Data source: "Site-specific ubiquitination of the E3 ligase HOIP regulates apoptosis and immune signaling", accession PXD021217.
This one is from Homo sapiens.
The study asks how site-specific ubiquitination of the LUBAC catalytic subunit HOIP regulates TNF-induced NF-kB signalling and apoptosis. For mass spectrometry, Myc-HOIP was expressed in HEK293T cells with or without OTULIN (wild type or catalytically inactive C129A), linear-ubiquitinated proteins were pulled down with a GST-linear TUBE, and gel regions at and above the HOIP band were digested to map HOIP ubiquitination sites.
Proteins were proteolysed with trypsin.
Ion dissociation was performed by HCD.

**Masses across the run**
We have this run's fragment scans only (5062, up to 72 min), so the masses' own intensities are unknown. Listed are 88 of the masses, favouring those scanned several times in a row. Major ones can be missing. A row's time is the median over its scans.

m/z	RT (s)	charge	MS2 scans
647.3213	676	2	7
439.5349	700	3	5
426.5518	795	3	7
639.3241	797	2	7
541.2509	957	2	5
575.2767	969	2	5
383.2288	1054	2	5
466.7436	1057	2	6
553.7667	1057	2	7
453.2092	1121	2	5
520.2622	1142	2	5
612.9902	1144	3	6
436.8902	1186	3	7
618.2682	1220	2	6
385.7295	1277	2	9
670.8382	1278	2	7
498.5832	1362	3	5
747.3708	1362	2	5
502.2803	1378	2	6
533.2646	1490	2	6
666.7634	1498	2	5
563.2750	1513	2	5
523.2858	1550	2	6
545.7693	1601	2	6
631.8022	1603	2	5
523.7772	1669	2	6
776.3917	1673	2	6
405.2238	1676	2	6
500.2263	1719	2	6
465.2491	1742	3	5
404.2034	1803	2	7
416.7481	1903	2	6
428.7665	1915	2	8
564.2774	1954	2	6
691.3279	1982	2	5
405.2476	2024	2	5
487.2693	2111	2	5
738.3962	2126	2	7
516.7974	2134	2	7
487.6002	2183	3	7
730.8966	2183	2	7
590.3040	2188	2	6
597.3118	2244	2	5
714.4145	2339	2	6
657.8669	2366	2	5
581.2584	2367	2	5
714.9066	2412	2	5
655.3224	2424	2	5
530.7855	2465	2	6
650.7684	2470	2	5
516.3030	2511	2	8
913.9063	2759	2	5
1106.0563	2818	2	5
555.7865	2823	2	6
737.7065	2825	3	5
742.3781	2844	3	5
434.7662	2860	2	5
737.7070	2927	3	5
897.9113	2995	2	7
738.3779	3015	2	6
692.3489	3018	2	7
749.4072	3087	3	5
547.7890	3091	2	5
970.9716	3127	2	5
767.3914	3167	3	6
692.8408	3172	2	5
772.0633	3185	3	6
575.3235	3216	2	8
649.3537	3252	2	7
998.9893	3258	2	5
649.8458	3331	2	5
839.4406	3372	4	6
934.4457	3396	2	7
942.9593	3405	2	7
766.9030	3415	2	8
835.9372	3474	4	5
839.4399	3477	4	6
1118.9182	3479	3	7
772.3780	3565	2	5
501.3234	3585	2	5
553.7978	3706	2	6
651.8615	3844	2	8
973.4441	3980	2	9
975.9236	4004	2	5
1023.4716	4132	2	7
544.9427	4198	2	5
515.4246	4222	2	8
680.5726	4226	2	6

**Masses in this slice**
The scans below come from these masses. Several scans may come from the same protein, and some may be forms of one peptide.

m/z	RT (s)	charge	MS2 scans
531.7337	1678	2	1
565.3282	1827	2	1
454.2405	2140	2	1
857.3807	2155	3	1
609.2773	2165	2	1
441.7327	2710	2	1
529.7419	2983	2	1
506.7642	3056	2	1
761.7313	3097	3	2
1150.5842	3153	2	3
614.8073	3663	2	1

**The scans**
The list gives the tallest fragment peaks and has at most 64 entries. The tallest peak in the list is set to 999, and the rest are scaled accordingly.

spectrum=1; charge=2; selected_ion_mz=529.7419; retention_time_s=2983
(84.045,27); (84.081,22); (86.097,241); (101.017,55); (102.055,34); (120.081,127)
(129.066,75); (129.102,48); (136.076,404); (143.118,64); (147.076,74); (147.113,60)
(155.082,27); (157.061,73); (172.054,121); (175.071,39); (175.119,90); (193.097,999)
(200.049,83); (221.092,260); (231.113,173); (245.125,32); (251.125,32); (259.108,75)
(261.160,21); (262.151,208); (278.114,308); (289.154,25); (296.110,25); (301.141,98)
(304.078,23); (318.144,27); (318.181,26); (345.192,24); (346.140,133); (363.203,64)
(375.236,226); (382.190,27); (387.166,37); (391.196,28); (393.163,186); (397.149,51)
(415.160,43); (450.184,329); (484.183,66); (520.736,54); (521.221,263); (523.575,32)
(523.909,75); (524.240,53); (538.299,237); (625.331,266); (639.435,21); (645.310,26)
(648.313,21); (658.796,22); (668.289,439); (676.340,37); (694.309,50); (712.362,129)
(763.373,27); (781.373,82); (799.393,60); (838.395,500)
First choice: GYGLFAGPC[+45.9877]K [90%]
Protein: DNA-dependent protein kinase catalytic subunit (PRKDC, P78527)
Marked peaks: {"84.081": "imm(K-NH3)", "86.097": "imm(L/I)", "120.081": "imm(F)", "129.066": "int(AG)", "129.102": "y1-H2O", "136.076": "imm(Y)", "147.113": "y1", "155.082": "int(GP)", "193.097": "a2", "221.092": "b2", "261.160": "int(LF)", "278.114": "b3", "296.110": "y2", "304.078": "int(GPC[+45.9877])", "318.181": "int(GLF)", "363.203": "a4", "391.196": "b4", "393.163": "y3", "450.184": "y4", "520.736": "parent-H2O++", "521.221": "y5", "648.313": "b7-H2O", "668.289": "y6", "763.373": "b8", "781.373": "y7", "838.395": "y8"}

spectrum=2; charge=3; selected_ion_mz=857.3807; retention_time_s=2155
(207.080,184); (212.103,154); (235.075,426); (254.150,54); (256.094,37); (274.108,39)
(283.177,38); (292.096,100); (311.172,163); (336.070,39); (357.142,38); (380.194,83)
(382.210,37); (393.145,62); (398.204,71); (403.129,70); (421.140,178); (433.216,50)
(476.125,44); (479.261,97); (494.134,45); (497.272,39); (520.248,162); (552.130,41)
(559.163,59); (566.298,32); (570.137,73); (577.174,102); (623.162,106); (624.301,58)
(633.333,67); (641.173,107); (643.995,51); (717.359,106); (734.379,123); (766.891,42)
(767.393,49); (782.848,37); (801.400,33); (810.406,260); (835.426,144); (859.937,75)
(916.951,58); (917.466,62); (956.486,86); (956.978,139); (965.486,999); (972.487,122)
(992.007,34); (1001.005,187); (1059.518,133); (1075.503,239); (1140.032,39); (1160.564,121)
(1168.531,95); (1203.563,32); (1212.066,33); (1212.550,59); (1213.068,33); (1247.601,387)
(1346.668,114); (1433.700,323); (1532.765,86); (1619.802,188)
First choice: M[+15.9949]SGEC[+45.9877]APNVSVSVSTSHTTISGGGSR [90%]
Protein: Keratin, type II cytoskeletal 1 (KRT1, P04264) (or a close relative), a common contaminant
Marked peaks: {"207.080": "a2", "212.103": "int(PN)", "235.075": "b2", "292.096": "b3", "311.172": "int(PNV)", "336.070": "int(GEC[+45.9877])", "357.142": "b4-CH4SO", "382.210": "int(APNV)", "393.145": "a4", "398.204": "int(PNVS)", "403.129": "b4-H2O", "421.140": "b4", "433.216": "y5", "497.272": "int(PNVSV)", "520.248": "y6", "552.130": "b5-H2O", "570.137": "b5", "577.174": "b6-CH4SO", "623.162": "b6-H2O", "624.301": "y13++", "633.333": "y7", "641.173": "b6", "717.359": "y15++", "734.379": "y8", "766.891": "y16++", "767.393": "y16++ isotope", "801.400": "y17-H2O++", "810.406": "y17++", "835.426": "y9", "859.937": "y18++", "916.951": "y19++", "956.486": "y20-H2O++", "956.978": "y20-NH3++", "965.486": "y20++", "972.487": "y10", "992.007": "y21-H2O++", "1001.005": "y21++", "1059.518": "y11", "1075.503": "y22++", "1140.032": "y23++", "1160.564": "y12", "1168.531": "y24++", "1247.601": "y13", "1346.668": "y14", "1433.700": "y15", "1532.765": "y16", "1619.802": "y17"}

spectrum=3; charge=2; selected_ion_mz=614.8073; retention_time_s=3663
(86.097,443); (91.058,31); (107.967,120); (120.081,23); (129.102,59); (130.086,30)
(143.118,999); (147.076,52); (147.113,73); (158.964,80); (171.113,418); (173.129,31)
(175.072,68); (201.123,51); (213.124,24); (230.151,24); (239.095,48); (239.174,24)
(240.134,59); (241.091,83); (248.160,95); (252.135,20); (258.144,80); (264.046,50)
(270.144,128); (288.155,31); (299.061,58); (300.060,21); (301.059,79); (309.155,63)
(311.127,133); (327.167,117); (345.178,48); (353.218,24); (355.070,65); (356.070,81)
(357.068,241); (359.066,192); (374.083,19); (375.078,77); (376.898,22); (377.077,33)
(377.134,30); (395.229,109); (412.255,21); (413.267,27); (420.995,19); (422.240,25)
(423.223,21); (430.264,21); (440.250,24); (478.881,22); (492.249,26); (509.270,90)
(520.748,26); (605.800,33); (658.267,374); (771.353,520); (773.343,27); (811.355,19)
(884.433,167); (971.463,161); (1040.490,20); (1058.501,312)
First choice: GLSSLLC[+45.9877]NFTK [90%]
Protein: DNA-dependent protein kinase catalytic subunit (PRKDC, P78527)
Marked peaks: {"86.097": "imm(L/I)", "120.081": "imm(F)", "129.102": "y1-H2O", "130.086": "y1-NH3", "143.118": "a2", "147.076": "int(SS-CO)", "147.113": "y1", "171.113": "b2", "173.129": "int(LS-CO)", "175.072": "int(SS)", "201.123": "int(LS)", "230.151": "a3", "240.134": "b3-H2O", "248.160": "y2", "258.144": "b3", "264.046": "int(C[+45.9877]N)", "270.144": "int(LSS-H2O)", "288.155": "int(LSS)", "327.167": "b4-H2O", "345.178": "b4", "377.134": "int(LC[+45.9877]N)", "395.229": "y3", "440.250": "b5-H2O", "492.249": "y4-NH3", "509.270": "y4", "520.748": "y9-H2O++", "605.800": "parent-H2O++", "658.267": "y5", "771.353": "y6", "884.433": "y7", "971.463": "y8", "1040.490": "y9-H2O", "1058.501": "y9"}

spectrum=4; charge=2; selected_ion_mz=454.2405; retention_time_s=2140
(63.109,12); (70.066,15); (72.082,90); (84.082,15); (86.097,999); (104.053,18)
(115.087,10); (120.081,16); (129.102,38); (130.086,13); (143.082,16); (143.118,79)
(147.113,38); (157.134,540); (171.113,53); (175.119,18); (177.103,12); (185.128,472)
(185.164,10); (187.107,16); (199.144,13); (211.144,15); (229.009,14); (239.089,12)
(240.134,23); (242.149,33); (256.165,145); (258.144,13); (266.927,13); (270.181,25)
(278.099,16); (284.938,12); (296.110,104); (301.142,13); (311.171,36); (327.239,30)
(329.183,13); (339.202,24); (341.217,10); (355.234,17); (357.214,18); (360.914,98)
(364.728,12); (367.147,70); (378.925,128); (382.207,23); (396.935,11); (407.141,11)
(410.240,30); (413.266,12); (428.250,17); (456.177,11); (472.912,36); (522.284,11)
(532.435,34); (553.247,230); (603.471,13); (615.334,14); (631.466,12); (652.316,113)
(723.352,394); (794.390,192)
First choice: LAAVVSAC[+45.9877]K [90%]
Protein: DNA-dependent protein kinase catalytic subunit (PRKDC, P78527)
Marked peaks: {"72.082": "imm(V)", "84.082": "imm(K-NH3)", "86.097": "imm(L/I)", "115.087": "int(AA-CO)", "129.102": "y1-H2O", "130.086": "y1-NH3", "143.082": "int(AA)", "143.118": "int(AV-CO)", "147.113": "y1", "157.134": "a2", "171.113": "int(AV)", "185.128": "b2", "187.107": "int(VS)", "199.144": "int(VV)", "240.134": "int(VSA-H2O)", "242.149": "int(AAV)", "256.165": "b3", "258.144": "int(VSA)", "270.181": "int(AVV)", "278.099": "y2-H2O", "296.110": "y2", "327.239": "a4", "341.217": "int(AAVV)", "355.234": "b4", "357.214": "int(AVVS)", "367.147": "y3", "407.141": "int(VSAC[+45.9877])", "553.247": "y5", "652.316": "y6", "723.352": "y7", "794.390": "y8"}

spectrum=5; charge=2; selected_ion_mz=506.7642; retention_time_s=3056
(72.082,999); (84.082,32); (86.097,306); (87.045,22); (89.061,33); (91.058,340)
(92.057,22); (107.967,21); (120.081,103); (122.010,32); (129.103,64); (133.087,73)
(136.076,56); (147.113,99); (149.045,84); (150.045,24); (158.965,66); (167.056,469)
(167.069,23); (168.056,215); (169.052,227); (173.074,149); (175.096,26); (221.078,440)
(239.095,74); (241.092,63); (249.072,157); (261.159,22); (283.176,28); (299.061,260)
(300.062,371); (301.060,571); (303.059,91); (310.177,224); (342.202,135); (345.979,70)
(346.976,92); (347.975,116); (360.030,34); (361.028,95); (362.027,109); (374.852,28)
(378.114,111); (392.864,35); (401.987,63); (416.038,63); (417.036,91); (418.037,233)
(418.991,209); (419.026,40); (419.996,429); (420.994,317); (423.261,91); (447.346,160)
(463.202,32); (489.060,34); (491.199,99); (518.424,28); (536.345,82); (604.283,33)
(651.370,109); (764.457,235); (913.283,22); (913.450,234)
First choice: VC[+45.9877]LDIIYK [90%]
Protein: DNA-dependent protein kinase catalytic subunit (PRKDC, P78527)
Marked peaks: {"72.082": "imm(V)", "84.082": "imm(K-NH3)", "86.097": "imm(L/I)", "129.103": "y1-H2O", "136.076": "imm(Y)", "147.113": "y1", "221.078": "a2", "249.072": "b2", "310.177": "y2", "342.202": "int(LDI)", "378.114": "int(C[+45.9877]LD)", "423.261": "y3", "491.199": "int(C[+45.9877]LDI)", "536.345": "y4", "651.370": "y5", "764.457": "y6", "913.450": "y7"}

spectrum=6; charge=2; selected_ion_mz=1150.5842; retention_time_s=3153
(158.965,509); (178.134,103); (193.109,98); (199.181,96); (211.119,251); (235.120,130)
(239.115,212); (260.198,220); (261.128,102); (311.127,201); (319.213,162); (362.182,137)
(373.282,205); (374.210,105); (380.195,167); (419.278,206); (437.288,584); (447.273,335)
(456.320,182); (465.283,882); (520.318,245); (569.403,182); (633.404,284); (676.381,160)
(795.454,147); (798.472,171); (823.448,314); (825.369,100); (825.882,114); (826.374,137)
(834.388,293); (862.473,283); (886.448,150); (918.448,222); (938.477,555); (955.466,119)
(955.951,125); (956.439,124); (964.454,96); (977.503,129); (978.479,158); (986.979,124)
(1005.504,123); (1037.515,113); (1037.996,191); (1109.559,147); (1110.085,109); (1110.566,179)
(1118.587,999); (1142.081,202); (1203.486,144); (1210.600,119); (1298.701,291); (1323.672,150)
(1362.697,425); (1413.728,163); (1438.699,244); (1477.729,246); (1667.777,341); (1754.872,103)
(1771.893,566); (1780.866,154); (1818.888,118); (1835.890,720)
First choice: IITHPNFN[+0.9840]GNTLDNDIM[+15.9949]LIK [99%]
Protein: Trypsin (P00761, Sus scrofa), a common contaminant
Marked peaks: {"199.181": "a2", "211.119": "int(TH-CO)", "235.120": "int(HP)", "239.115": "int(TH)", "260.198": "y2", "261.128": "int(IM[+15.9949])", "373.282": "y3", "374.210": "int(IM[+15.9949]L)", "437.288": "a4", "447.273": "b4-H2O", "456.320": "y4-CH4SO", "465.283": "b4", "520.318": "y4", "569.403": "y5-CH4SO", "633.404": "y5", "676.381": "b6", "795.454": "a7", "798.472": "y7-CH4SO", "823.448": "b7", "825.882": "b15-NH3++", "834.388": "b15++", "862.473": "y7", "886.448": "y16-CH4SO++", "918.448": "y16++", "938.477": "b8", "964.454": "b17++", "977.503": "y8", "978.479": "b9-NH3", "986.979": "y17++", "1118.587": "parent-CH4SO++", "1142.081": "parent-NH3++", "1210.600": "b11", "1298.701": "y12-CH4SO", "1323.672": "b12", "1362.697": "y12", "1413.728": "y13-CH4SO", "1438.699": "b13", "1477.729": "y13", "1667.777": "b15", "1771.893": "y16-CH4SO", "1780.866": "b16", "1835.890": "y16"}

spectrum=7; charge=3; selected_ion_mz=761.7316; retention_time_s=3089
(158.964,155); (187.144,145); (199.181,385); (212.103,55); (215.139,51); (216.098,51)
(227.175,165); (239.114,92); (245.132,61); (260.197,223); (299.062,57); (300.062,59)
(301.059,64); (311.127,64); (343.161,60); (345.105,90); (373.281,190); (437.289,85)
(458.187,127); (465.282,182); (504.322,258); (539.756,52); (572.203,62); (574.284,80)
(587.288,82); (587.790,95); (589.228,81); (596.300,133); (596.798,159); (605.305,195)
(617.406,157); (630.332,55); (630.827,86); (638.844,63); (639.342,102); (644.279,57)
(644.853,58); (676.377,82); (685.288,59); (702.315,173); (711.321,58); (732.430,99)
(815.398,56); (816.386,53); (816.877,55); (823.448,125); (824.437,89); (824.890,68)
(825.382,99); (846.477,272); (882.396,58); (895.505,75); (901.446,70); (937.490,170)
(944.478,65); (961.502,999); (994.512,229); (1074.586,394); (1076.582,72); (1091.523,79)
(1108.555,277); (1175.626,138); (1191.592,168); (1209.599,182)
Against scan 6, the neutral mass is about 16.98 Da lighter. Shared peaks include scan 6's b4, b6, b7, y2 and y3.
First choice: IITHPNFNGNTLDNDIMLIK [99%]
Protein: Trypsin (P00761, Sus scrofa), a common contaminant
Marked peaks: {"187.144": "y3++", "199.181": "a2", "212.103": "int(PN)", "215.139": "int(IT)", "216.098": "int(NT)", "227.175": "b2", "239.114": "int(TH)", "245.132": "int(IM)", "260.197": "y2", "343.161": "int(LDN)", "345.105": "int(DND)", "373.281": "y3", "437.289": "a4", "458.187": "int(LDND)", "465.282": "b4", "504.322": "y4", "596.300": "b11-H2O++", "596.798": "b11-H2O++ isotope", "605.305": "b11++", "617.406": "y5", "644.279": "int(PNFNGN)", "676.377": "b6", "732.430": "y6", "823.448": "b7", "824.890": "b15-H2O++", "825.382": "b15-NH3++", "846.477": "y7", "901.446": "y16-NH3++", "937.490": "b8", "944.478": "y8-NH3", "961.502": "y8", "994.512": "b9", "1074.586": "y9", "1091.523": "b10-NH3", "1108.555": "b10", "1175.626": "y10", "1191.592": "b11-H2O", "1209.599": "b11"}

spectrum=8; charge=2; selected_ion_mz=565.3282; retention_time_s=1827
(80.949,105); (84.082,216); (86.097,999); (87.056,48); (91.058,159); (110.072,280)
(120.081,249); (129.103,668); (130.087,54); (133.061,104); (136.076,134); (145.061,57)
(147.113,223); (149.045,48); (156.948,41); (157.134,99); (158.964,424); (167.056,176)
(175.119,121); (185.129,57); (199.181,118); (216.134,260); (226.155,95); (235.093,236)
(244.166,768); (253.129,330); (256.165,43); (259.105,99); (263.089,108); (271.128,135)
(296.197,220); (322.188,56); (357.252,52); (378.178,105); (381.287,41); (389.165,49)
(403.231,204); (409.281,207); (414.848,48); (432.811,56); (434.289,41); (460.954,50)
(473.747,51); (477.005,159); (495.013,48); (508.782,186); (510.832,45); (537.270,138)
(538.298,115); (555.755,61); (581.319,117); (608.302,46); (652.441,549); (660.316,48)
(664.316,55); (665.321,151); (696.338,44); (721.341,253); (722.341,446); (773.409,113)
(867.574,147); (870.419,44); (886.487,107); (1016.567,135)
First choice: IC[+45.9877]SKPVVLPK [90%]
Protein: DNA-dependent protein kinase catalytic subunit (PRKDC, P78527)
Marked peaks: {"84.082": "imm(K-NH3)", "86.097": "imm(L/I)", "129.103": "y1-H2O", "130.087": "y1-NH3", "147.113": "y1", "226.155": "y2-H2O", "235.093": "a2", "244.166": "y2", "263.089": "b2", "296.197": "int(PVV)", "357.252": "y3", "409.281": "int(PVVL)", "434.289": "y8++", "508.782": "y9++", "652.441": "y6", "773.409": "b7", "867.574": "y8", "886.487": "b8", "1016.567": "y9"}

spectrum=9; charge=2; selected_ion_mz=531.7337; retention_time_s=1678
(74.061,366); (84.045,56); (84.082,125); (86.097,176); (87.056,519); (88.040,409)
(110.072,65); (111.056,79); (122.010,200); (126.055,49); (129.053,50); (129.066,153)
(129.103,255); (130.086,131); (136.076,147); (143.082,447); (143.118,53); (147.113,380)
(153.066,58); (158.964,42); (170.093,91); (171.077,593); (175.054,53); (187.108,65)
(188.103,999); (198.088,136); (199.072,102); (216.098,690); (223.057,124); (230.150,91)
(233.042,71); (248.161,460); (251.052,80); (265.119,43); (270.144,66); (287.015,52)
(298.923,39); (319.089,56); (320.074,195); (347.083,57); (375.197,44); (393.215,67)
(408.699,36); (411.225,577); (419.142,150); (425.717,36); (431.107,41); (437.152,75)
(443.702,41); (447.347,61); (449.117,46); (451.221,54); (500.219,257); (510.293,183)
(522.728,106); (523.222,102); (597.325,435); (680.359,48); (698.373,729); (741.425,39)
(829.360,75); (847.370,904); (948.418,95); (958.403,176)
First choice: NTC[+45.9877]TSVYTK [90%]
Protein: DNA-dependent protein kinase catalytic subunit (PRKDC, P78527)
Marked peaks: {"74.061": "imm(T)", "84.082": "imm(K-NH3)", "87.056": "a1", "129.103": "y1-H2O", "130.086": "y1-NH3", "136.076": "imm(Y)", "147.113": "y1", "187.108": "int(SV)", "188.103": "a2", "198.088": "b2-H2O", "199.072": "b2-NH3", "216.098": "b2", "223.057": "int(TC[+45.9877]-CO)", "230.150": "y2-H2O", "233.042": "int(TC[+45.9877]-H2O)", "248.161": "y2", "251.052": "int(TC[+45.9877])", "265.119": "int(YT)", "347.083": "b3-H2O", "393.215": "y3-H2O", "411.225": "y3", "437.152": "int(C[+45.9877]TSV)", "449.117": "b4-NH3", "451.221": "int(TSVY)", "510.293": "y4", "522.728": "parent-H2O++", "523.222": "parent-NH3++", "597.325": "y5", "680.359": "y6-H2O", "698.373": "y6", "829.360": "y7-H2O", "847.370": "y7", "948.418": "y8"}

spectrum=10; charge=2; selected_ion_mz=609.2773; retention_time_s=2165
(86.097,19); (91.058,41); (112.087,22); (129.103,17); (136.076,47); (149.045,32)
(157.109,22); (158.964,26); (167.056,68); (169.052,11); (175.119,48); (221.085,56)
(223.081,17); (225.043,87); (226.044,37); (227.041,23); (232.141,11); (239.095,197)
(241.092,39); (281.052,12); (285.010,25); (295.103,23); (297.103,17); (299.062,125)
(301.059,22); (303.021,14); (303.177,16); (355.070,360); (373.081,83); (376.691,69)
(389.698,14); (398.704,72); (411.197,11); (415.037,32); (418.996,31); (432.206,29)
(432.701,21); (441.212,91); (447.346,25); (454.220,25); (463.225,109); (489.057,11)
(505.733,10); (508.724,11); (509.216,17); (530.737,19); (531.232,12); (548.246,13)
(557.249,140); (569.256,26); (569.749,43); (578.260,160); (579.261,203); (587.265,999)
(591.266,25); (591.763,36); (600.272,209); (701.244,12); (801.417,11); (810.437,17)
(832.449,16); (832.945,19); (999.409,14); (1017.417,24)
First choice: YEELQITAGR and a calcium ion in place of two protons (+37.947 Da), position not fixed by the fragments [40%]; alternatively none of these [60%]
Protein: Keratin, type II cytoskeletal 1 (KRT1, P04264) (or a close relative), a common contaminant, if the peptide is right
Marked peaks: {"86.097": "imm(L/I)", "112.087": "imm(R-NH3)", "136.076": "imm(Y)", "157.109": "y1-H2O", "175.119": "y1", "232.141": "y2", "303.177": "y3", "454.220": "y8-H2O++", "463.225": "y8++", "600.272": "parent-H2O++", "701.244": "b5"}

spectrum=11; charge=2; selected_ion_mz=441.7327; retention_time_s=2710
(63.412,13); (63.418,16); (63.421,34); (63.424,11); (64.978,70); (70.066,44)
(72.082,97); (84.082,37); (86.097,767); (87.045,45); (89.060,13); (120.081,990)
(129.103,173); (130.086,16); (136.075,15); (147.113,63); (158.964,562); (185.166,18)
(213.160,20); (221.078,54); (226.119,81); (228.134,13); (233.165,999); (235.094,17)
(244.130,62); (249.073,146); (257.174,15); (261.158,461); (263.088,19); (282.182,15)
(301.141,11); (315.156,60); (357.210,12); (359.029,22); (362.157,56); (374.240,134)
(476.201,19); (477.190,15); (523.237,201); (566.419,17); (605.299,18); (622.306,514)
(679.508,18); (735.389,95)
First choice: FIVC[+45.9877]LNK [90%]
Protein: DNA-dependent protein kinase catalytic subunit (PRKDC, P78527)
Marked peaks: {"72.082": "imm(V)", "84.082": "imm(K-NH3)", "86.097": "imm(L/I)", "120.081": "imm(F)", "129.103": "y1-H2O", "130.086": "y1-NH3", "147.113": "y1", "185.166": "int(IV-CO)", "213.160": "int(IV)", "221.078": "int(VC[+45.9877]-CO)", "228.134": "int(LN)", "233.165": "a2", "235.094": "int(C[+45.9877]L-CO)", "244.130": "y2-NH3", "249.073": "int(VC[+45.9877])", "261.158": "b2", "263.088": "int(C[+45.9877]L)", "357.210": "y3-NH3", "362.157": "int(IVC[+45.9877])", "374.240": "y3", "476.201": "int(VC[+45.9877]LN)", "523.237": "y4", "622.306": "b5", "735.389": "y6"}

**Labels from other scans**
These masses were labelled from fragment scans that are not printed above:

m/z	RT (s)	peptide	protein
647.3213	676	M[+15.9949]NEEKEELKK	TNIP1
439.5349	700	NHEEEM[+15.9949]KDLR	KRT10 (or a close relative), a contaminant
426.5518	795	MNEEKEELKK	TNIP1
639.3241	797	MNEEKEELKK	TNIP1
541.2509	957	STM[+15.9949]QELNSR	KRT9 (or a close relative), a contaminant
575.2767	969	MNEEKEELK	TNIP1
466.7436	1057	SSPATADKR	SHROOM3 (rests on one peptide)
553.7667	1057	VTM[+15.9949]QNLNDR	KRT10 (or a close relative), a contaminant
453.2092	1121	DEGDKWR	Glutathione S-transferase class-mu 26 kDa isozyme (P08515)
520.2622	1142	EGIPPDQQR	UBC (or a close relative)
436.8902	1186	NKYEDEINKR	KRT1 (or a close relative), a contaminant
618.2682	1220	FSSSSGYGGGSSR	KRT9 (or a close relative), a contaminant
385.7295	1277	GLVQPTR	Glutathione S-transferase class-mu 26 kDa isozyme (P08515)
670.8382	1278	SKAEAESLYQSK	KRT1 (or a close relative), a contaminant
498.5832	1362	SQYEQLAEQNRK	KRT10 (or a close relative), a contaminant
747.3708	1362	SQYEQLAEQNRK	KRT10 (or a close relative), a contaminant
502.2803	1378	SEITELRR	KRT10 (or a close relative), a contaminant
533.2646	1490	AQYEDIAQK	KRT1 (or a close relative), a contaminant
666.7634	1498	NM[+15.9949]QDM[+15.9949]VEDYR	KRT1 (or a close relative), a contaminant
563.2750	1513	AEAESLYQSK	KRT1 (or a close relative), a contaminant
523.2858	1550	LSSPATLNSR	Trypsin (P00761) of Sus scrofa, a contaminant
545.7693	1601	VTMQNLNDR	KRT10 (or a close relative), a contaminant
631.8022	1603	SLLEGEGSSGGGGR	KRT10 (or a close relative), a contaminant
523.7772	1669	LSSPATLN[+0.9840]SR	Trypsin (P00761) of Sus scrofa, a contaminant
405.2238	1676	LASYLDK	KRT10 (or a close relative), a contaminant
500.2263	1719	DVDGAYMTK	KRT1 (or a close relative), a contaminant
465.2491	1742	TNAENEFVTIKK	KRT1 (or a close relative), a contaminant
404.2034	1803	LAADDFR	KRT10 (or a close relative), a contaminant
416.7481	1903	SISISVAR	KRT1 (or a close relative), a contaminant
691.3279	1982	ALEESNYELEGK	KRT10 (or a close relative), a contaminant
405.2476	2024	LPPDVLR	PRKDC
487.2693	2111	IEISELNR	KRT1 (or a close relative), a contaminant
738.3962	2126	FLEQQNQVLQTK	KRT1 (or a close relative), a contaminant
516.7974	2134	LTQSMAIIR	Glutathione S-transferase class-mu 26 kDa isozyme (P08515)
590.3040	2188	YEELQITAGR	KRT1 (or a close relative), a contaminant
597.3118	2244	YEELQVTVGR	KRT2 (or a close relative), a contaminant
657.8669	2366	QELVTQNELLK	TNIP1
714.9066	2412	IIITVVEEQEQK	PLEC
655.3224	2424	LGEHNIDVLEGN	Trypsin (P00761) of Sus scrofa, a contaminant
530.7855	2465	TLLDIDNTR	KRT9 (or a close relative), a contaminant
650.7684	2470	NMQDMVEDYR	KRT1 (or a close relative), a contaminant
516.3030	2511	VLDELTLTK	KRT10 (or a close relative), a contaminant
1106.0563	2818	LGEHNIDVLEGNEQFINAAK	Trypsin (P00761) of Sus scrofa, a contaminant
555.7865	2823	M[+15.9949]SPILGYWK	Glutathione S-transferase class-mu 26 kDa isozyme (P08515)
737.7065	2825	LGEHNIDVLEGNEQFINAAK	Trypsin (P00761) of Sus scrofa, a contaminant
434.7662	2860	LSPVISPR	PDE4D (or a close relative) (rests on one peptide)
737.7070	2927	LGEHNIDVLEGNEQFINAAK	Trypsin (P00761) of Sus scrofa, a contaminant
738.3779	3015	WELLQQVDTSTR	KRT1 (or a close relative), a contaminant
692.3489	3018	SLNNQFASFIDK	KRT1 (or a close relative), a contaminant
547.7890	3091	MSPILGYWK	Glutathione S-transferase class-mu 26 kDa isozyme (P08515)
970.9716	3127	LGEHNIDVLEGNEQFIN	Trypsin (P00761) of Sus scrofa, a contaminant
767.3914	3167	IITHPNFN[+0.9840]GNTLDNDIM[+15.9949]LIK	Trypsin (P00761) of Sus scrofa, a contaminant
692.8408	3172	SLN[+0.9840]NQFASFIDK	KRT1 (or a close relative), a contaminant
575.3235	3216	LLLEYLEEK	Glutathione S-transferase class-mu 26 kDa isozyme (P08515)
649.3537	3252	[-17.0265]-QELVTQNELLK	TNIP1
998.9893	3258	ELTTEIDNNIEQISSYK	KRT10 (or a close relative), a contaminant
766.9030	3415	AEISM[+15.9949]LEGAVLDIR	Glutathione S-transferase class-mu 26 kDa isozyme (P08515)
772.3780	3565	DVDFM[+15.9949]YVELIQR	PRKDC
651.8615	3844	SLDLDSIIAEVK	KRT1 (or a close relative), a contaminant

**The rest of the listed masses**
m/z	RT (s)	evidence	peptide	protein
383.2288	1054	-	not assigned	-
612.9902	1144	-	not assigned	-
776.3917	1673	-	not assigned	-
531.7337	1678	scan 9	NTC[+45.9877]TSVYTK	PRKDC
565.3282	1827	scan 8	IC[+45.9877]SKPVVLPK	PRKDC
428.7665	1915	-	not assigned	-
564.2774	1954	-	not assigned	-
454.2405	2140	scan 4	LAAVVSAC[+45.9877]K	PRKDC
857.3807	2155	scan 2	M[+15.9949]SGEC[+45.9877]APNVSVSVSTSHTTISGGGSR	KRT1 (or a close relative), a contaminant
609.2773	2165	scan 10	YEELQITAGR with a calcium ion in place of two protons (+37.947 Da) (unlocalised) (only a guess)	KRT1 (or a close relative), a contaminant, if the peptide is right
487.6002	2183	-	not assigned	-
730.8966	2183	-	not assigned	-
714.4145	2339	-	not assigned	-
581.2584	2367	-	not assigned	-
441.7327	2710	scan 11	FIVC[+45.9877]LNK	PRKDC
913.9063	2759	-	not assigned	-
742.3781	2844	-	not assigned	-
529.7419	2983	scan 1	GYGLFAGPC[+45.9877]K	PRKDC
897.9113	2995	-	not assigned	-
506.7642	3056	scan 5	VC[+45.9877]LDIIYK	PRKDC
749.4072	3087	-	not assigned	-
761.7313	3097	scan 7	IITHPNFNGNTLDNDIMLIK	Trypsin (P00761) of Sus scrofa, a contaminant
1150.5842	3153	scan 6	IITHPNFN[+0.9840]GNTLDNDIM[+15.9949]LIK	Trypsin (P00761) of Sus scrofa, a contaminant
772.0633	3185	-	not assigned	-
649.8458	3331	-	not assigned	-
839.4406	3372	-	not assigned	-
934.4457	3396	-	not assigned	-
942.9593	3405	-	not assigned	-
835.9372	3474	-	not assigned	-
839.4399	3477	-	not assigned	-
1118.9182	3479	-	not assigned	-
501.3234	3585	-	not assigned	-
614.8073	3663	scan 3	GLSSLLC[+45.9877]NFTK	PRKDC
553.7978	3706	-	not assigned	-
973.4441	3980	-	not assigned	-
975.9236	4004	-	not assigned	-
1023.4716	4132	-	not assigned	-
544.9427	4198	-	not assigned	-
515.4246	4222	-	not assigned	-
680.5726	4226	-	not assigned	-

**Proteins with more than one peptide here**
- Scans 1, 3, 4, 5, 8, 9 and 11: 7 peptides of DNA-dependent protein kinase catalytic subunit (PRKDC, P78527). These scans cover residues 109-117, 226-236, 365-374, 490-499, 1448-1456, 2360-2366 and 2434-2441 of its 4128 residues.